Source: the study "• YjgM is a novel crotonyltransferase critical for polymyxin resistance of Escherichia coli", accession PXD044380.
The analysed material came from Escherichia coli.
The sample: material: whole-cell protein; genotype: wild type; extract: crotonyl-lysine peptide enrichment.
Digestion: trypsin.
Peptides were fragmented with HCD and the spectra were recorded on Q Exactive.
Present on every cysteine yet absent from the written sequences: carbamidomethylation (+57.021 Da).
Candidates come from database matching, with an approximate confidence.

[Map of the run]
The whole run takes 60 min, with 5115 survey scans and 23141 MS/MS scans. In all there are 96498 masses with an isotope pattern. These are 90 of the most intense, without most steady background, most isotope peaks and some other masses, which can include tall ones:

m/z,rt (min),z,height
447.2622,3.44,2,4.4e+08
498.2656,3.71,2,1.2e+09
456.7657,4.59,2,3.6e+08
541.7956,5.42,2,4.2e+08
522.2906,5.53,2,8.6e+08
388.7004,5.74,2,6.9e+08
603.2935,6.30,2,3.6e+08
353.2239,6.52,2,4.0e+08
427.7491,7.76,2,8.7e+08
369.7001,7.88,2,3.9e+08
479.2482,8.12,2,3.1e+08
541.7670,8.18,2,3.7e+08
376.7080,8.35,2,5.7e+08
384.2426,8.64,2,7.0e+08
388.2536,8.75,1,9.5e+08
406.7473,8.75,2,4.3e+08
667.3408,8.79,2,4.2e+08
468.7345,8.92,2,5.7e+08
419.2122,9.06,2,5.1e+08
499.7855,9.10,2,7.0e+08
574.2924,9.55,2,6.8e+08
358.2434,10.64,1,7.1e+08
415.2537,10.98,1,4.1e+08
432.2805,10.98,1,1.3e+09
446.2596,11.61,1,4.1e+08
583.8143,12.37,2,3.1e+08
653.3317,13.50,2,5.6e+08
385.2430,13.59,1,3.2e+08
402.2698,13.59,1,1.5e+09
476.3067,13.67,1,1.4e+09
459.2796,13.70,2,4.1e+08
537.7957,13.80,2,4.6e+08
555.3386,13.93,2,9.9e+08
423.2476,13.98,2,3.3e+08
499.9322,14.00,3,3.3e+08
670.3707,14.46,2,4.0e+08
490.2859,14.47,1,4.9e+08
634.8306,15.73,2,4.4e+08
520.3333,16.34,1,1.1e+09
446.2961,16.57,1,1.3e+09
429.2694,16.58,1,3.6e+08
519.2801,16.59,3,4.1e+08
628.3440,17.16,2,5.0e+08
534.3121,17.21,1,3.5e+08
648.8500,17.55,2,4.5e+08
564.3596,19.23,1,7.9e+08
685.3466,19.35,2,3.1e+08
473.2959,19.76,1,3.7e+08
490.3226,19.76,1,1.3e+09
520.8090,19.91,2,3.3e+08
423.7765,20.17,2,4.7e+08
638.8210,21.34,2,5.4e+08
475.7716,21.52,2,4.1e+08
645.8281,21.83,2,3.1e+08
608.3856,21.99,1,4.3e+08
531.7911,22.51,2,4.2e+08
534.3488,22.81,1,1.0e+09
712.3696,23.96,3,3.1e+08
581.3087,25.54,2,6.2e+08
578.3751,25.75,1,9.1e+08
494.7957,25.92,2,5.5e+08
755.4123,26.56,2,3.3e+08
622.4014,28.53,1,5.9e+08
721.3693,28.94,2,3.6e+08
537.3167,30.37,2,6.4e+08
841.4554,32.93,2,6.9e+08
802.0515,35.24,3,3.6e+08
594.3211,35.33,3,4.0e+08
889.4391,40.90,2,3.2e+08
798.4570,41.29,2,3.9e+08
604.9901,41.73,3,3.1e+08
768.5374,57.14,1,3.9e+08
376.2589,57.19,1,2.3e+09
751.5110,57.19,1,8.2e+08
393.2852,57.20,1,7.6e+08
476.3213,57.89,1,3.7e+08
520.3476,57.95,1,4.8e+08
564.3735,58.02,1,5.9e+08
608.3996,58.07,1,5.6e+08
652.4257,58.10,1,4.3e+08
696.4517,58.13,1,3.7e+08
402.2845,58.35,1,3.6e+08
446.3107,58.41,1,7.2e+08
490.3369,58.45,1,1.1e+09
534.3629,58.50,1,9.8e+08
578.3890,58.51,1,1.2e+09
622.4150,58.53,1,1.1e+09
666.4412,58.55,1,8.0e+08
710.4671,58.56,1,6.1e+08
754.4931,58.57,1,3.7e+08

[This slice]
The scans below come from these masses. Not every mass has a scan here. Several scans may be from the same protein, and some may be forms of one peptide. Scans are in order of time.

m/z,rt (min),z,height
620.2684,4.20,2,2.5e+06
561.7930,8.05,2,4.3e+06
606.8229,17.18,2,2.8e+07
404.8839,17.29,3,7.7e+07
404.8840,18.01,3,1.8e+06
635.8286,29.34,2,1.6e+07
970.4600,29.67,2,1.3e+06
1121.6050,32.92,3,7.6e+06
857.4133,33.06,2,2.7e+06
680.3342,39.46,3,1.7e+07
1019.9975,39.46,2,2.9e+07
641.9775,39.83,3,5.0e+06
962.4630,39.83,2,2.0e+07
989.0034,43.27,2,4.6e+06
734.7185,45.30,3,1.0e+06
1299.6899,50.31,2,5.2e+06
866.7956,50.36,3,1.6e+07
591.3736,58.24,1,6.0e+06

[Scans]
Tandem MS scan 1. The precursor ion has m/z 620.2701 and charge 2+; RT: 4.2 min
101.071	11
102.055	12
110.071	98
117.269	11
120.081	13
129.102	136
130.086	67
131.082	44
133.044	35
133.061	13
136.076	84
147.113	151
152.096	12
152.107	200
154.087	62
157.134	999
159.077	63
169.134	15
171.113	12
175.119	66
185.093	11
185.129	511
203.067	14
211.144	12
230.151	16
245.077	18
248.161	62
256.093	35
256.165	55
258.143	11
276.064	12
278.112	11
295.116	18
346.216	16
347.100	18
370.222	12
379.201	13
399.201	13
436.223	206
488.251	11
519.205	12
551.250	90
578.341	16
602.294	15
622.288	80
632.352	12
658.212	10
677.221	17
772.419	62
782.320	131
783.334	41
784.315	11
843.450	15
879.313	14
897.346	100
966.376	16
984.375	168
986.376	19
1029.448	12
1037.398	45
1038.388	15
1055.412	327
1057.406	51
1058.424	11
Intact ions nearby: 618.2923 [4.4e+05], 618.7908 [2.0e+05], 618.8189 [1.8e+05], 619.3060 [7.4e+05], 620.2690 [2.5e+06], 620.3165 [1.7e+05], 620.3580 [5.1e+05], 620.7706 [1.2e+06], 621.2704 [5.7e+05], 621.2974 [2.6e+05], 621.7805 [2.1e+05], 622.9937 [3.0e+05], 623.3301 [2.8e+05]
What each peak is:
129.102	y1-H2O
130.086	y1-NH3
131.082	AS-CO internal
133.044	immonium C(cam)
147.113	y1
157.134	a2
159.077	AS internal
185.129	b2
203.067	SD internal
230.151	y2-H2O
248.161	y2
256.165	b3
276.064	DC internal
347.100	DCA internal
379.201	y3
436.223	y4
519.205	y10-H2O^2
551.250	y5
622.288	y6
782.320	y7
897.346	y8
966.376	y9-H2O
984.375	y9
1037.398	y10-H2O
1038.388	y10-NH3
1055.412	y10
Candidate: AIASDCADGMTK
Match probability: 0.99

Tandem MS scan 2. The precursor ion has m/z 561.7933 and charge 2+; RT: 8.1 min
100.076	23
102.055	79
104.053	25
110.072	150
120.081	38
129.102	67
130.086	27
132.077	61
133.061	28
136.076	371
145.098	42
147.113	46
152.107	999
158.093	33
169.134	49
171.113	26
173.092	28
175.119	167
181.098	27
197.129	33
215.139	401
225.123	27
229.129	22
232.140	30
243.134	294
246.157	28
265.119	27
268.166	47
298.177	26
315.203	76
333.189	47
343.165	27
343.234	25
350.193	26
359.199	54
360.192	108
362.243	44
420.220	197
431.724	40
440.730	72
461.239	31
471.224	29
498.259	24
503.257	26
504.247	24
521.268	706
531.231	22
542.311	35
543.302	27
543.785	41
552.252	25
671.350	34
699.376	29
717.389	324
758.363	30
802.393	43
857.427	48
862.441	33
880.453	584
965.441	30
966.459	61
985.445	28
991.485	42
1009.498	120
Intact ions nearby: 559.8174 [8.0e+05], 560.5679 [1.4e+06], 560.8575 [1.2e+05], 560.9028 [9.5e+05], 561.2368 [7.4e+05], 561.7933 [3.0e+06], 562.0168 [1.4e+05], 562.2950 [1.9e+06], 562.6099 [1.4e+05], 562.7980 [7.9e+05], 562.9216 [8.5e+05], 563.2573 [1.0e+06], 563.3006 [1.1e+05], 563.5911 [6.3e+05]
What each peak is:
102.055	immonium E
136.076	immonium Y
158.093	y1-NH3
175.119	y1
215.139	a2
225.123	b2-H2O
229.129	y2-NH3
243.134	b2
246.157	y2
298.177	K[+68.0262]T internal
333.189	y3
350.193	y6-H2O^2
359.199	y6^2
360.192	YK[+68.0262] internal
420.220	y4
431.724	y7-H2O^2
440.730	y7^2
461.239	YK[+68.0262]T internal
503.257	y5-H2O
504.247	y5-NH3
521.268	y5
699.376	y6-H2O
717.389	y6
862.441	y7-H2O
880.453	y7
991.485	y8-H2O
1009.498	y8
Candidate: LEYK[+68.0262]TSSAR
Match probability: 0.99

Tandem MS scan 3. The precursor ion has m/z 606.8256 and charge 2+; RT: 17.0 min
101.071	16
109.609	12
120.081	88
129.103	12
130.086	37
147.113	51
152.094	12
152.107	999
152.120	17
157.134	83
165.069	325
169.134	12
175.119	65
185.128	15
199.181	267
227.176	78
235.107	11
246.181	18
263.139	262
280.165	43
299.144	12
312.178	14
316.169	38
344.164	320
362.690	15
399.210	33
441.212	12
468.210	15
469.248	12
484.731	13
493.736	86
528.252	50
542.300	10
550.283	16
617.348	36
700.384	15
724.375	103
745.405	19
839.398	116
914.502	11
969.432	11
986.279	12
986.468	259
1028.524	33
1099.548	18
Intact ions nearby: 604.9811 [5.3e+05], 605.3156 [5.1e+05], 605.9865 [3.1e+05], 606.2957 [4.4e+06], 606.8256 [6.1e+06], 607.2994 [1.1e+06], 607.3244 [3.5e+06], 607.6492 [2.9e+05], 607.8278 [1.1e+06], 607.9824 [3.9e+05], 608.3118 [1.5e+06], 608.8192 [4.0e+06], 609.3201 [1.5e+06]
What each peak is:
120.081	immonium F
175.119	y1
199.181	a2
227.176	b2
312.178	y2
362.690	y5^2
399.210	y3
484.731	y7-H2O^2
493.736	y7^2
528.252	y4
550.283	y8^2
724.375	y5
839.398	y6
986.468	y7
1099.548	y8
Candidate: LIFDK[+68.0262]ESHR
Match probability: 0.90

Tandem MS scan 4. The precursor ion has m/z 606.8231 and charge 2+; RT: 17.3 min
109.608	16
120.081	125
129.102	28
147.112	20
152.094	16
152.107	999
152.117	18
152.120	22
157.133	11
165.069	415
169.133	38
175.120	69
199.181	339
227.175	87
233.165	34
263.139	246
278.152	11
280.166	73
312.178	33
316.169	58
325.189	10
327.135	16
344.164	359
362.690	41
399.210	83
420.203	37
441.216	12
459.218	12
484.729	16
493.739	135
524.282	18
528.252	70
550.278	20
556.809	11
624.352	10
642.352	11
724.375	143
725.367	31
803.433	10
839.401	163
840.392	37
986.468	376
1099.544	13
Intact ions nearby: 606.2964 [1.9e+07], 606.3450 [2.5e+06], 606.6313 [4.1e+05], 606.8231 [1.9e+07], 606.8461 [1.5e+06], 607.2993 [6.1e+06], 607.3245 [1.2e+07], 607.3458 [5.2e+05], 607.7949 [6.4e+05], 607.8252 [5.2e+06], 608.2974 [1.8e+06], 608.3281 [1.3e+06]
The same precursor as scan 3 and at about the same time. Shared peaks include that scan's y4, y5, y5^2, y6, y7, y7^2, y8 and y8^2.
What each peak is:
120.081	immonium F
175.120	y1
199.181	a2
227.175	b2
312.178	y2
362.690	y5^2
399.210	y3
420.203	y6^2
484.729	y7-H2O^2
493.739	y7^2
528.252	y4
550.278	y8^2
724.375	y5
839.401	y6
986.468	y7
1099.544	y8
Candidate: LIFDK[+68.0262]ESHR
Match probability: 0.99

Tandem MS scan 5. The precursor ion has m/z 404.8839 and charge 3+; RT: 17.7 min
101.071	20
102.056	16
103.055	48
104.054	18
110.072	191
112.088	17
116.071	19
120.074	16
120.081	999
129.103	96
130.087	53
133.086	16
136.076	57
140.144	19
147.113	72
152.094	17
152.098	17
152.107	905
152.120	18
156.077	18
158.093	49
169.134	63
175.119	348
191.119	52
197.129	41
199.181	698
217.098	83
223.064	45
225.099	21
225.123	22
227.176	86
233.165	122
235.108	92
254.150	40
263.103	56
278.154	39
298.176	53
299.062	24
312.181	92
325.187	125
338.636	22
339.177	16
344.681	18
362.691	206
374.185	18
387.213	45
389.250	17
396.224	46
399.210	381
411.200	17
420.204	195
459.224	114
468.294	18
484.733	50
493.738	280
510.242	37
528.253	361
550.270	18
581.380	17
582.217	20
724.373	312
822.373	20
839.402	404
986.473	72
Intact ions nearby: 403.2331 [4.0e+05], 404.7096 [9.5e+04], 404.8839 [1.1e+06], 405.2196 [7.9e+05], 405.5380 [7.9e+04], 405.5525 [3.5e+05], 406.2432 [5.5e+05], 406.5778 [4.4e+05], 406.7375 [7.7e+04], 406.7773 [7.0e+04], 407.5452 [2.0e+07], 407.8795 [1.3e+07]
Same neutral mass as scan 4, at another charge and at about the same time. Shared peaks include that scan's y3, y4, y5, y5^2, y6, y6^2, y7 and y7^2.
What each peak is:
102.056	immonium E
110.072	immonium H
112.088	immonium R-NH3
120.081	immonium F
158.093	y1-NH3
175.119	y1
199.181	a2
225.099	SH internal
227.176	b2
235.108	FD-CO internal
263.103	FD internal
312.181	y2
362.691	y5^2
399.210	y3
411.200	y6-H2O^2
420.204	y6^2
459.224	FDK[+68.0262] internal
484.733	y7-H2O^2
493.738	y7^2
510.242	y4-H2O
528.253	y4
724.373	y5
822.373	y6-NH3
839.402	y6
986.473	y7
Candidate: LIFDK[+68.0262]ESHR
Match probability: 0.99

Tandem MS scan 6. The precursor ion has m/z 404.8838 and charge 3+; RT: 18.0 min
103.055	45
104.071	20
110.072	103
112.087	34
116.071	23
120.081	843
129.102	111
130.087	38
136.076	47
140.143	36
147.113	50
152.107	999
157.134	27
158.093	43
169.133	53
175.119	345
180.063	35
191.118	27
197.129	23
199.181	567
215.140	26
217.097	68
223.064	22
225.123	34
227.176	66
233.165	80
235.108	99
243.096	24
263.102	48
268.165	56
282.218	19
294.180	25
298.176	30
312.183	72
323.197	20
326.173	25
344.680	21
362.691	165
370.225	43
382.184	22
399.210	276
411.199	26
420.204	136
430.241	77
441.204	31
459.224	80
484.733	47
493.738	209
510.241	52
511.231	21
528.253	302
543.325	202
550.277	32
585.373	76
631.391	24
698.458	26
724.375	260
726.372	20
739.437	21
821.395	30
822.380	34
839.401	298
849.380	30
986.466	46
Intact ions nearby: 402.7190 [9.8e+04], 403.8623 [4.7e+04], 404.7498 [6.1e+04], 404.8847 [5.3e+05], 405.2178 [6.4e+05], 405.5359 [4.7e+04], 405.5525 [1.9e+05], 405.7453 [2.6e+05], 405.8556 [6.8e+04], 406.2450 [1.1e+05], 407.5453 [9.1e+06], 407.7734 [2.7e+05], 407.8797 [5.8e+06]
The same precursor as scan 5 and at about the same time. Recurring here: scan 5's y3, y4, y5, y5^2, y6, y6^2, y7 and y7^2.
What each peak is:
110.072	immonium H
112.087	immonium R-NH3
120.081	immonium F
158.093	y1-NH3
175.119	y1
199.181	a2
227.176	b2
235.108	FD-CO internal
263.102	FD internal
298.176	K[+68.0262]E-CO internal
326.173	K[+68.0262]E internal
362.691	y5^2
382.184	y3-NH3
399.210	y3
411.199	y6-H2O^2
420.204	y6^2
459.224	FDK[+68.0262] internal
484.733	y7-H2O^2
493.738	y7^2
510.241	y4-H2O
511.231	y4-NH3
528.253	y4
550.277	y8^2
724.375	y5
821.395	y6-H2O
822.380	y6-NH3
839.401	y6
986.466	y7
Candidate: LIFDK[+68.0262]ESHR
Match probability: 0.99

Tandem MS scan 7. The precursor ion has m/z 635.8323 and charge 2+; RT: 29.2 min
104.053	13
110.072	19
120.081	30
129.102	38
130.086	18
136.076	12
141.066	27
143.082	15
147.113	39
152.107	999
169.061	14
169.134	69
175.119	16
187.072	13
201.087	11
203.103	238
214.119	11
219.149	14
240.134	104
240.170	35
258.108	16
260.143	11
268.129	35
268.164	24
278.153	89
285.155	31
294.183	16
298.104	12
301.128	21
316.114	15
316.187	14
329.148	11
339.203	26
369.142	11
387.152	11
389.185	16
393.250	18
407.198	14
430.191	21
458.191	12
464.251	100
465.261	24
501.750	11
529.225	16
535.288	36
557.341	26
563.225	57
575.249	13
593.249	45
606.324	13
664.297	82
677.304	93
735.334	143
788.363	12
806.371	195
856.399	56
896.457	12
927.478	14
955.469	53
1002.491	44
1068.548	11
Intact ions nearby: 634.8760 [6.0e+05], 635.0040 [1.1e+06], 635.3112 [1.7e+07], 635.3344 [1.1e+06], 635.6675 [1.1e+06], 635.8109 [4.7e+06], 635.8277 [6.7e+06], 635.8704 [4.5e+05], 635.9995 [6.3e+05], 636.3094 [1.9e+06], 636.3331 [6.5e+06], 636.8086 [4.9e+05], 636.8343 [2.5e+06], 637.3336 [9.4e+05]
What each peak is:
110.072	immonium H
120.081	immonium F
136.076	immonium Y
203.103	y2
301.128	b2
316.187	y3
430.191	b3-H2O
563.225	b4
856.399	b6
927.478	a7
955.469	b7
1068.548	b8
Candidate: HYFDPK[+68.0262]VIPS
Match probability: 0.90

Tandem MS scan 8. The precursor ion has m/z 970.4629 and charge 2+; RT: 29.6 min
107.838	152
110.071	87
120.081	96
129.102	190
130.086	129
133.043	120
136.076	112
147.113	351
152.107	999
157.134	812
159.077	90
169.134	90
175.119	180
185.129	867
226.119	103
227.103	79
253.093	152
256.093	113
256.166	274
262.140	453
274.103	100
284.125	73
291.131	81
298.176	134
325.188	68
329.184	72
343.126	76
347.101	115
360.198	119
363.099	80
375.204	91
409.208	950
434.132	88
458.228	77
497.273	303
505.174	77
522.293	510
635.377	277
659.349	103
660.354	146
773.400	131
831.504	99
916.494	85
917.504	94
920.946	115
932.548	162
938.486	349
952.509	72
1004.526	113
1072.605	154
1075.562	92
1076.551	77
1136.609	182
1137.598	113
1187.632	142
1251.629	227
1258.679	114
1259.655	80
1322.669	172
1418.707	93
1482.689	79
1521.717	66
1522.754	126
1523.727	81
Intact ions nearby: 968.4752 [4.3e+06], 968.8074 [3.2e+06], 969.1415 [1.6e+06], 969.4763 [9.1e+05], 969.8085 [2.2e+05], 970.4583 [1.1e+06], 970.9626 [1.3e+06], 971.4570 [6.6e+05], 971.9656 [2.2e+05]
Compared with scan 1, the neutral mass is about 700.39 Da heavier. The peaks in common include that scan's b2, b3 and y1. Moved by the same mass: that scan's y4 to 1136.609 (y9 here), y5 to 1251.629 (y10 here), y6 to 1322.669 (y11 here), y7 to 1482.689 (y12 here).
What each peak is:
120.081	immonium F
129.102	y1-H2O
130.086	y1-NH3
133.043	immonium C(cam)
147.113	y1
157.134	a2
159.077	AS internal
185.129	b2
256.093	ASD-H2O internal
256.166	b3
262.140	y2
274.103	ASD internal
298.176	TK[+68.0262] internal
325.188	b4-H2O
347.101	DCA internal
363.099	SDC internal
409.208	y3
434.132	ASDC internal
458.228	b5
522.293	y4
635.377	y5
831.504	y6
932.548	y7
1072.605	y9-CH4SO
1136.609	y9
1187.632	y10-CH4SO
1251.629	y10
1322.669	y11
1418.707	y12-CH4SO
1482.689	y12
Candidate: AIASDCADGM[+15.9949]TK[+68.0262]LIFDK
Match probability: 0.99

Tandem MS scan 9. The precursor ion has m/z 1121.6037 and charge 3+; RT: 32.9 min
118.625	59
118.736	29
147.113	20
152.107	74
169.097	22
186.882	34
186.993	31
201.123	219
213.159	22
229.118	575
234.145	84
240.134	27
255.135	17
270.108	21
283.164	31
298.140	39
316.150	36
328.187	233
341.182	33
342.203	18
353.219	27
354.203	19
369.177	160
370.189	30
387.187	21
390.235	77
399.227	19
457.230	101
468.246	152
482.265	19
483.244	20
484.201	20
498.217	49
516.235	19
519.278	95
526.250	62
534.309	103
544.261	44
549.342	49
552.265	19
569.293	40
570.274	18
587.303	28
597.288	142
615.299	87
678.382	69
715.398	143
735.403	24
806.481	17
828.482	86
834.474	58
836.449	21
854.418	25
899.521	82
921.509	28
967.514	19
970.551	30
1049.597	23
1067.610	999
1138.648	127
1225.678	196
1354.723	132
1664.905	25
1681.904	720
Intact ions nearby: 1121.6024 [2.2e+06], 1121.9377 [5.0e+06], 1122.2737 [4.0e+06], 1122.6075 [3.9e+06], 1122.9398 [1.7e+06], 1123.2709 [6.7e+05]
What each peak is: no assignments
Candidate: unknown

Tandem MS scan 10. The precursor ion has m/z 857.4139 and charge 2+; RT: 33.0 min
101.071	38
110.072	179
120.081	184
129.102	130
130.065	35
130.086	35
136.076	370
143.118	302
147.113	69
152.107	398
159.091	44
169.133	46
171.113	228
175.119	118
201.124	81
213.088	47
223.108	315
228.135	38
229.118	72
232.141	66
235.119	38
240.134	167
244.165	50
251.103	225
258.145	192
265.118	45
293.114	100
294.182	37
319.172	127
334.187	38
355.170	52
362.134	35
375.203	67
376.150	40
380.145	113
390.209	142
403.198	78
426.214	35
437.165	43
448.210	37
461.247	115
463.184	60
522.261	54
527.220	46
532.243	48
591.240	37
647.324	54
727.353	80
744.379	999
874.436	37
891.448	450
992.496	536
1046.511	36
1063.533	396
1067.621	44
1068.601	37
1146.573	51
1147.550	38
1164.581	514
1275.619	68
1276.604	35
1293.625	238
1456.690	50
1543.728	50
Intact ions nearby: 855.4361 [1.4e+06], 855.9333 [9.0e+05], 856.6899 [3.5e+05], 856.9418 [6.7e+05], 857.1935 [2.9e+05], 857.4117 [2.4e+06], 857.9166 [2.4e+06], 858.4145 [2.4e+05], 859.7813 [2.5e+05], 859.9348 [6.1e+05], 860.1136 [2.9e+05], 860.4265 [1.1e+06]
What each peak is:
120.081	immonium F
136.076	immonium Y
143.118	a2
159.091	immonium W
171.113	b2
175.119	y1
201.124	IS internal
223.108	SY-CO internal
232.141	y2
240.134	b3-H2O
251.103	SY internal
258.145	b3
265.118	YE-CO internal
293.114	YE internal
319.172	y3
362.134	SYE-H2O internal
380.145	SYE internal
390.209	y4
403.198	b4-H2O
426.214	PWAA internal
461.247	y5
532.243	b5-H2O
647.324	y6
727.353	y7-NH3
744.379	y7
891.448	y8
992.496	y9
1046.511	y10-NH3
1063.533	y10
1146.573	y11-H2O
1147.550	y11-NH3
1164.581	y11
1275.619	y12-H2O
1276.604	y12-NH3
1293.625	y12
1456.690	y13
1543.728	y14
Candidate: GISYETATFPWAASGR
Match probability: 0.99

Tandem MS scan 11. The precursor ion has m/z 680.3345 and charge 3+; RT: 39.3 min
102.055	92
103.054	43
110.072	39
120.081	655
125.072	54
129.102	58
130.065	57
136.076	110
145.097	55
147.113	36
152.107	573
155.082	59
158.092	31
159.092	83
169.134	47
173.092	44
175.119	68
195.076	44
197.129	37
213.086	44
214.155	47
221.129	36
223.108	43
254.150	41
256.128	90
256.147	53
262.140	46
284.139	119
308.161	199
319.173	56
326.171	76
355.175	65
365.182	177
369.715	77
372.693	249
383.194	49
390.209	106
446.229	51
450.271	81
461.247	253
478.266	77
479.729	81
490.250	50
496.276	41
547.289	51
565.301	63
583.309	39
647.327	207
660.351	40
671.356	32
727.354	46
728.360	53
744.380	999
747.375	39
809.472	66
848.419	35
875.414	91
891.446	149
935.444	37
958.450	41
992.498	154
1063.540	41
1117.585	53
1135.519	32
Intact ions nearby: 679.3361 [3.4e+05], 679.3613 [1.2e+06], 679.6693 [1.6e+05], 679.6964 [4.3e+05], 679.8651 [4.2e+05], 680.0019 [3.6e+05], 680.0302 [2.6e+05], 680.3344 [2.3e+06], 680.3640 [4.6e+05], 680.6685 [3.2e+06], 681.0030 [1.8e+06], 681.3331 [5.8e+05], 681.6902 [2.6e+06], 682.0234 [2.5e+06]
Compared with scan 10, this peptide measures about 325.17 Da heavier. Shared peaks include that scan's y3, y4, y5, y6, y7, y8, y9 and y10. Shifted by that mass: that scan's b2 to 496.276 (b4 here), b3 to 583.309 (b5 here).
What each peak is:
102.055	a1
120.081	immonium F
136.076	immonium Y
145.097	TA-CO internal
155.082	TA-H2O internal
158.092	y1-NH3
159.092	immonium W
173.092	TA internal
175.119	y1
254.150	K[+68.0262]G internal
256.147	PW-CO internal
284.139	PW internal
308.161	b2-H2O
319.173	y3
326.171	b2
355.175	PWA internal
365.182	b3-H2O
372.693	y7^2
383.194	b3
390.209	y4
446.229	y8^2
461.247	y5
478.266	b4-H2O
479.729	b8-H2O^2
496.276	b4
565.301	b5-H2O
583.309	b5
647.327	y6
727.354	y7-NH3
728.360	b6-H2O
744.380	y7
848.419	y16-H2O^2
875.414	b7
891.446	y8
958.450	b8-H2O
992.498	y9
1063.540	y10
Candidate: EK[+68.0262]GISYETATFPWAASGR
Match probability: 0.99

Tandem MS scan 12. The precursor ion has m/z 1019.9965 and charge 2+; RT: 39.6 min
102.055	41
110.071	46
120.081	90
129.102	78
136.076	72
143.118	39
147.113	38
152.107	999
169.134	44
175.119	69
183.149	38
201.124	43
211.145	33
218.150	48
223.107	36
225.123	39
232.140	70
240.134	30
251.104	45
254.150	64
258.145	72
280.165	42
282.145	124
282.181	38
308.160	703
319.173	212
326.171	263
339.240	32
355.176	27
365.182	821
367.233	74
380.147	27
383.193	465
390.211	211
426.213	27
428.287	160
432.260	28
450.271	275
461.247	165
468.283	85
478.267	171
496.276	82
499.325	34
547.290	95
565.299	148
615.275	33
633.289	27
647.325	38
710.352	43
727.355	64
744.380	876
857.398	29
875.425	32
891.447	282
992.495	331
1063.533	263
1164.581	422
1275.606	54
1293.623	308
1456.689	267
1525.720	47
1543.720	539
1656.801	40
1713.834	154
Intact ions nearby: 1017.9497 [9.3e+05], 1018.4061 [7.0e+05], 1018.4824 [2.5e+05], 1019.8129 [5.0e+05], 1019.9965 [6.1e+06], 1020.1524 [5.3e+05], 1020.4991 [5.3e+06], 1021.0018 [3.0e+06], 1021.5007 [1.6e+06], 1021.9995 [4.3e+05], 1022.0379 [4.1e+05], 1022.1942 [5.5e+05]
Same neutral mass as scan 11, at another charge and at about the same time. The peaks in common include scan 11's y3, y4, y5, y6, y7, y8, y9 and y10.
What each peak is:
102.055	a1
120.081	immonium F
136.076	immonium Y
175.119	y1
201.124	IS internal
223.107	SY-CO internal
232.140	y2
240.134	GIS-H2O internal
251.104	SY internal
254.150	K[+68.0262]G internal
258.145	GIS internal
308.160	b2-H2O
319.173	y3
326.171	b2
355.176	PWA internal
365.182	b3-H2O
367.233	K[+68.0262]GI internal
380.147	SYE internal
383.193	b3
390.211	y4
426.213	PWAA internal
461.247	y5
468.283	a4
478.267	b4-H2O
496.276	b4
565.299	b5-H2O
647.325	y6
727.355	y7-NH3
744.380	y7
857.398	b7-H2O
891.447	y8
992.495	y9
1063.533	y10
1164.581	y11
1275.606	y12-H2O
1293.623	y12
1456.689	y13
1525.720	y14-H2O
1543.720	y14
1656.801	y15
1713.834	y16
Candidate: EK[+68.0262]GISYETATFPWAASGR
Match probability: 0.99

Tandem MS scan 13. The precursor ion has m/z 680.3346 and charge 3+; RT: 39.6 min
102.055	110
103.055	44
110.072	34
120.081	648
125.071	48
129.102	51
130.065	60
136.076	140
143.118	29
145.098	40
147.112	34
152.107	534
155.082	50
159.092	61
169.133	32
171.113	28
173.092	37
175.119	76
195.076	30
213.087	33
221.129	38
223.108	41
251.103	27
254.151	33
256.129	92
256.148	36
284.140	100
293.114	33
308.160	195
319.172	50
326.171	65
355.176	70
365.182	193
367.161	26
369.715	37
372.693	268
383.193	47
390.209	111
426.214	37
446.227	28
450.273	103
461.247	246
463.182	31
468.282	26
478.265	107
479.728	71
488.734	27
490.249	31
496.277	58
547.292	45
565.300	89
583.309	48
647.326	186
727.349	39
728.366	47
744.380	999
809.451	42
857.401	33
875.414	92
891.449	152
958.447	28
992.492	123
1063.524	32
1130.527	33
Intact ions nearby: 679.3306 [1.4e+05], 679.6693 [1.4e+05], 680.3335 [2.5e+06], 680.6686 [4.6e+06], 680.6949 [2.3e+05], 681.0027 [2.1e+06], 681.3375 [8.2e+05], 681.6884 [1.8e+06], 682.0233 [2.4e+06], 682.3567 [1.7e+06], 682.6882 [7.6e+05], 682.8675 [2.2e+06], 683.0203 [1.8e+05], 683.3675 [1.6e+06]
The same precursor as scan 11 and at about the same time. The peaks in common include scan 11's y5, y6, y7, y7^2, y8, y8^2, y9 and y10.
What each peak is:
102.055	a1
120.081	immonium F
136.076	immonium Y
143.118	GI-CO internal
145.098	TA-CO internal
155.082	TA-H2O internal
159.092	immonium W
171.113	GI internal
173.092	TA internal
175.119	y1
223.108	SY-CO internal
251.103	SY internal
254.151	K[+68.0262]G internal
284.140	PW internal
293.114	YE internal
308.160	b2-H2O
319.172	y3
326.171	b2
355.176	PWA internal
365.182	b3-H2O
372.693	y7^2
383.193	b3
390.209	y4
426.214	PWAA internal
446.227	y8^2
461.247	y5
468.282	a4
478.265	b4-H2O
479.728	b8-H2O^2
488.734	b8^2
496.277	b4
565.300	b5-H2O
583.309	b5
647.326	y6
727.349	y7-NH3
728.366	b6-H2O
744.380	y7
875.414	b7
891.449	y8
958.447	b8-H2O
992.492	y9
1063.524	y10
1130.527	b10-H2O
Candidate: EK[+68.0262]GISYETATFPWAASGR
Match probability: 0.99

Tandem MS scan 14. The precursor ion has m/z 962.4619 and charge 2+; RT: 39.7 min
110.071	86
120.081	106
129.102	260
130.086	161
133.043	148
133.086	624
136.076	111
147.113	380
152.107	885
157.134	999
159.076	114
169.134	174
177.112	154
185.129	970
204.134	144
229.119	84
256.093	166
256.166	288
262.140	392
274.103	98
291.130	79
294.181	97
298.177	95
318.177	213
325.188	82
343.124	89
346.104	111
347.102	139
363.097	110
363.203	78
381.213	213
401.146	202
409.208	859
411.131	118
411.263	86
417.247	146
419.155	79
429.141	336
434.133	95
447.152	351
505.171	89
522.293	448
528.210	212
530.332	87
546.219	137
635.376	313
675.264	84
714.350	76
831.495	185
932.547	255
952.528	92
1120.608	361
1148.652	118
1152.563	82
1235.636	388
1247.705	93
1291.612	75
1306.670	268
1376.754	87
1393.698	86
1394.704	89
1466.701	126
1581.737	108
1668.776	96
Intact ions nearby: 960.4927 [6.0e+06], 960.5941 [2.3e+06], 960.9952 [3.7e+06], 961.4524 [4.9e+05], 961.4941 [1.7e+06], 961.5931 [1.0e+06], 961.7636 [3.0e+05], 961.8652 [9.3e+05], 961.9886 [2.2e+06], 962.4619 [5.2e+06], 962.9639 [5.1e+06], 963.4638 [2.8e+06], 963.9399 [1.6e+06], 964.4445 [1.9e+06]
Compared with scan 8, the neutral mass is about 16.00 Da lighter. Shared peaks include scan 8's b3, y1, y2, y3, y4, y5, y6 and y7. Moved by the same mass: scan 8's y9 to 1120.608, y10 to 1235.636, y11 to 1306.670, y12 to 1466.701.
What each peak is:
120.081	immonium F
129.102	y1-H2O
130.086	y1-NH3
133.043	immonium C(cam)
147.113	y1
157.134	a2
159.076	AS internal
185.129	b2
256.093	ASD-H2O internal
256.166	b3
262.140	y2
274.103	ASD internal
298.177	TK[+68.0262] internal
325.188	b4-H2O
347.102	DCA internal
363.097	SDC internal
409.208	y3
411.263	TK[+68.0262]L internal
434.133	ASDC internal
522.293	y4
635.376	y5
831.495	y6
932.547	y7
1120.608	y9
1235.636	y10
1306.670	y11
1466.701	y12
1581.737	y13
1668.776	y14
Candidate: AIASDCADGMTK[+68.0262]LIFDK
Match probability: 0.99

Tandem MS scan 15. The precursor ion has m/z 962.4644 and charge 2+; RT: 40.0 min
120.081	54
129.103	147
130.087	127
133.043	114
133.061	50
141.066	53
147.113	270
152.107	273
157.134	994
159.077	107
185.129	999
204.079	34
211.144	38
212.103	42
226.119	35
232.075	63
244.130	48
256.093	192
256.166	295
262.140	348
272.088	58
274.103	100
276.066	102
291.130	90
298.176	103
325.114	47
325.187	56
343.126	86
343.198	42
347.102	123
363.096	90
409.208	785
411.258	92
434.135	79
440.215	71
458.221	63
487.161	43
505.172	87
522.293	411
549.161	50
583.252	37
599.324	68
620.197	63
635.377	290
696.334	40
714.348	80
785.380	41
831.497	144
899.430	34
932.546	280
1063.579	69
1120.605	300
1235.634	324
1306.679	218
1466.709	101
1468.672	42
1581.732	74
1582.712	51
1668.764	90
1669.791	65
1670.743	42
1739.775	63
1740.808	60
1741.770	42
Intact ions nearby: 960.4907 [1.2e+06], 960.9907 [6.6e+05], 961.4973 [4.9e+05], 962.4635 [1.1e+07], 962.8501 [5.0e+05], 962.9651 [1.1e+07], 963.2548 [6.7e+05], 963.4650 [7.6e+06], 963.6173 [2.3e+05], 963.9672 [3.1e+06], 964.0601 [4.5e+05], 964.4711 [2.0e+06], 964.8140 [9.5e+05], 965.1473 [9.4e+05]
The same precursor as scan 14 and at about the same time. Recurring here: scan 14's y6, y7, y9, y10, y11, y12, y13 and y14.
What each peak is:
120.081	immonium F
129.103	y1-H2O
130.087	y1-NH3
133.043	immonium C(cam)
141.066	AS-H2O internal
147.113	y1
157.134	a2
159.077	AS internal
185.129	b2
204.079	CA-CO internal
232.075	CA internal
244.130	y2-H2O
256.093	ASD-H2O internal
256.166	b3
262.140	y2
274.103	ASD internal
276.066	DC internal
298.176	TK[+68.0262] internal
325.187	b4-H2O
343.198	b4
347.102	DCA internal
363.096	SDC internal
409.208	y3
411.258	TK[+68.0262]L internal
434.135	ASDC internal
440.215	b5-H2O
458.221	b5
522.293	y4
635.377	y5
831.497	y6
932.546	y7
1063.579	y8
1120.605	y9
1235.634	y10
1306.679	y11
1466.709	y12
1581.732	y13
1668.764	y14
Candidate: AIASDCADGMTK[+68.0262]LIFDK
Match probability: 0.99

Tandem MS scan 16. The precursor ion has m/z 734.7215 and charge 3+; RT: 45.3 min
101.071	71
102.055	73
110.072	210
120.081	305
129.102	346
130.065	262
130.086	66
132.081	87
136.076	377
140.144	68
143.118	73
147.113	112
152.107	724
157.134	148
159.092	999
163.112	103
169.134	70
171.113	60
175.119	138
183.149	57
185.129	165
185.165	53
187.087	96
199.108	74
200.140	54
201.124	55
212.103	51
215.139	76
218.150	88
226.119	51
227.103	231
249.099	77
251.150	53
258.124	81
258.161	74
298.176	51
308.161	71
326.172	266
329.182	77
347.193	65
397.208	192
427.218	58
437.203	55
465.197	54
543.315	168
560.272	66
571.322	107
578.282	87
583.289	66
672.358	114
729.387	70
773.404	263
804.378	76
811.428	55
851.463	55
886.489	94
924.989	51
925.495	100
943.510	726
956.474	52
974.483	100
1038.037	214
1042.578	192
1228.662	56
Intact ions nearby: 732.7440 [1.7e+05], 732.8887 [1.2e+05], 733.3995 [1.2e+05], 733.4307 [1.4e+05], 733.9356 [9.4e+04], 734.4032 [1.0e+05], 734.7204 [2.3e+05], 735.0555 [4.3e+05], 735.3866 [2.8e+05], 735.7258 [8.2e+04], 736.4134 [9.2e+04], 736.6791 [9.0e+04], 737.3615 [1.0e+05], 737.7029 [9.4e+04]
What each peak is:
102.055	immonium E
129.102	y1-H2O
130.086	y1-NH3
136.076	immonium Y
143.118	VA-CO internal
147.113	y1
157.134	a2
159.092	immonium W
171.113	VA internal
185.129	b2
199.108	EP-CO internal
200.140	y2-H2O
201.124	y2-NH3
215.139	LT internal
218.150	y2
227.103	EP internal
258.124	AW internal
298.176	EK[+68.0262]-CO internal
308.161	EK[+68.0262]-H2O internal
326.172	EK[+68.0262] internal
329.182	y3-H2O
347.193	y3
397.208	K[+68.0262]EA internal
427.218	TEK[+68.0262] internal
465.197	AYTE internal
543.315	y4
560.272	b5-H2O
578.282	b5
583.289	PEVAW internal
672.358	y5
773.404	y6
804.378	b7
886.489	y7
925.495	y8-H2O
943.510	y8
956.474	b9-H2O
974.483	b9
1042.578	y9
1228.662	y10
Candidate: IAYTEPEVAWVGLTEK[+68.0262]EAK
Match probability: 0.90

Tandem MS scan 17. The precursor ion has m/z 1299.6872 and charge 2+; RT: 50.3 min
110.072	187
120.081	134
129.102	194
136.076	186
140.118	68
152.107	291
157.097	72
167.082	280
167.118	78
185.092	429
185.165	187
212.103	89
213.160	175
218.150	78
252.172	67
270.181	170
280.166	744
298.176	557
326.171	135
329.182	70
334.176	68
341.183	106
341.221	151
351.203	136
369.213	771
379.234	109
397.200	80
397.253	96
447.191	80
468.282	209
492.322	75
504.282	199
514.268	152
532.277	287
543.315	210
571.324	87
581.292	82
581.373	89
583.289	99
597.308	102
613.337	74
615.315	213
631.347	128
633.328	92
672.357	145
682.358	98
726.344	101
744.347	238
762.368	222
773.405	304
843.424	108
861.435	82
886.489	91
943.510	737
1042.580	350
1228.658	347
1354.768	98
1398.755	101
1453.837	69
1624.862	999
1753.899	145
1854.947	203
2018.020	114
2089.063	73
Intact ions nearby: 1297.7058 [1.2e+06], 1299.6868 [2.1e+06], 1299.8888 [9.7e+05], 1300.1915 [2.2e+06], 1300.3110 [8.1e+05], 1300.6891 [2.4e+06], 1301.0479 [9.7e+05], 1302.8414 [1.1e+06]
Against scan 16, the neutral mass is about 396.22 Da heavier. Shared peaks include that scan's y2, y4, y5, y6, y7, y8, y9 and y10.
What each peak is:
129.102	y1-H2O
136.076	immonium Y
185.165	a2
213.160	b2
218.150	y2
270.181	VGL internal
280.166	IPS-H2O internal
298.176	IPS internal
326.171	PEV internal
329.182	y3-H2O
369.213	PSIA internal
379.234	b4-H2O
492.322	b5-H2O
532.277	PSIAY internal
543.315	y4
583.289	PEVAW internal
633.328	PSIAYT internal
672.357	y5
682.358	PEVAWV internal
773.405	y6
886.489	y7
943.510	y8
1042.580	y9
1228.658	y10
1398.755	y12
1624.862	y14
1753.899	y15
1854.947	y16
2018.020	y17
2089.063	y18
Candidate: VIPSIAYTEPEVAWVGLTEK[+68.0262]EAK
Match probability: 0.99

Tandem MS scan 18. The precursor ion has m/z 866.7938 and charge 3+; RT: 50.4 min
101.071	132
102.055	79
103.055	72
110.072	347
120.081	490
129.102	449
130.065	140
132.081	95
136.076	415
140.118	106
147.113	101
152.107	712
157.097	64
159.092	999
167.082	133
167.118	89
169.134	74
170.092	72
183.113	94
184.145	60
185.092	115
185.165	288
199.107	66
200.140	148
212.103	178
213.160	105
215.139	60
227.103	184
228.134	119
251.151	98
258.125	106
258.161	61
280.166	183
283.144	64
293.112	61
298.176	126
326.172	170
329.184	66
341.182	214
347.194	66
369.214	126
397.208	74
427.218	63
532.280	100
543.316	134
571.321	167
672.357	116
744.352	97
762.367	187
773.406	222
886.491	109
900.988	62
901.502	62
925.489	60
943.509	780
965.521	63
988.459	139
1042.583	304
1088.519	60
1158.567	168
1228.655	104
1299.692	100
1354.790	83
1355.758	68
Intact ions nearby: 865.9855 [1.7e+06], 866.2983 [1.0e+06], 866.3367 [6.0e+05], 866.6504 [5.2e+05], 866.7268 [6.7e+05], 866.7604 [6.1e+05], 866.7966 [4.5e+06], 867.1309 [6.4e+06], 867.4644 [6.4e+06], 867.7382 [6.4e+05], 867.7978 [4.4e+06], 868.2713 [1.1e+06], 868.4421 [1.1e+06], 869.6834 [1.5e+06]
Same neutral mass as scan 17, at another charge and at about the same time. The peaks in common include scan 17's b2, y4, y5, y6, y7, y8, y9 and y10.
What each peak is:
102.055	immonium E
129.102	y1-H2O
136.076	immonium Y
147.113	y1
159.092	immonium W
185.165	a2
200.140	y2-H2O
213.160	b2
280.166	IPS-H2O internal
298.176	IPS internal
326.172	PEV internal
329.184	y3-H2O
347.194	y3
369.214	PSIA internal
397.208	K[+68.0262]EA internal
427.218	TEK[+68.0262] internal
532.280	PSIAY internal
543.316	y4
672.357	y5
773.406	y6
886.491	y7
925.489	y8-H2O
943.509	y8
1042.583	y9
1228.655	y10
1299.692	b12
Candidate: VIPSIAYTEPEVAWVGLTEK[+68.0262]EAK
Match probability: 0.99

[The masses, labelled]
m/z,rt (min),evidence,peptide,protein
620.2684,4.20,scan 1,AIASDCADGMTK,lpdA
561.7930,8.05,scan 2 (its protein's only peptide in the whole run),LEYK[+68.0262]TSSAR,ebgR (rests on one peptide)
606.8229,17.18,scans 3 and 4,LIFDK[+68.0262]ESHR,lpdA
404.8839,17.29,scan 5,LIFDK[+68.0262]ESHR,lpdA
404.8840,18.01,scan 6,LIFDK[+68.0262]ESHR,lpdA
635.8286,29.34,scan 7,HYFDPK[+68.0262]VIPS,lpdA
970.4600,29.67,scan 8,AIASDCADGM[+15.9949]TK[+68.0262]LIFDK,lpdA
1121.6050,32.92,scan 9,unknown,-
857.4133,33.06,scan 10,GISYETATFPWAASGR,lpdA
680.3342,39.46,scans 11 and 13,EK[+68.0262]GISYETATFPWAASGR,lpdA
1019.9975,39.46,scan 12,EK[+68.0262]GISYETATFPWAASGR,lpdA
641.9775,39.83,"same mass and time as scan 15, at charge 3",AIASDCADGMTK[+68.0262]LIFDK,lpdA
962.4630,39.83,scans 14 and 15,AIASDCADGMTK[+68.0262]LIFDK,lpdA
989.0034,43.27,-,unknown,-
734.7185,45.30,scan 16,IAYTEPEVAWVGLTEK[+68.0262]EAK,lpdA
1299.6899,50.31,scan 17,VIPSIAYTEPEVAWVGLTEK[+68.0262]EAK,lpdA
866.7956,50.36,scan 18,VIPSIAYTEPEVAWVGLTEK[+68.0262]EAK,lpdA
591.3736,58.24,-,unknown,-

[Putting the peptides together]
- Scans 1, 3, 4, 5, 6, 7, 8, 10, 11, 12, 13, 14, 15, 16, 17 and 18: 8 peptides of Dihydrolipoyl dehydrogenase (lpdA, P0A9P2). These scans cover residues 340-407 of its 474 residues.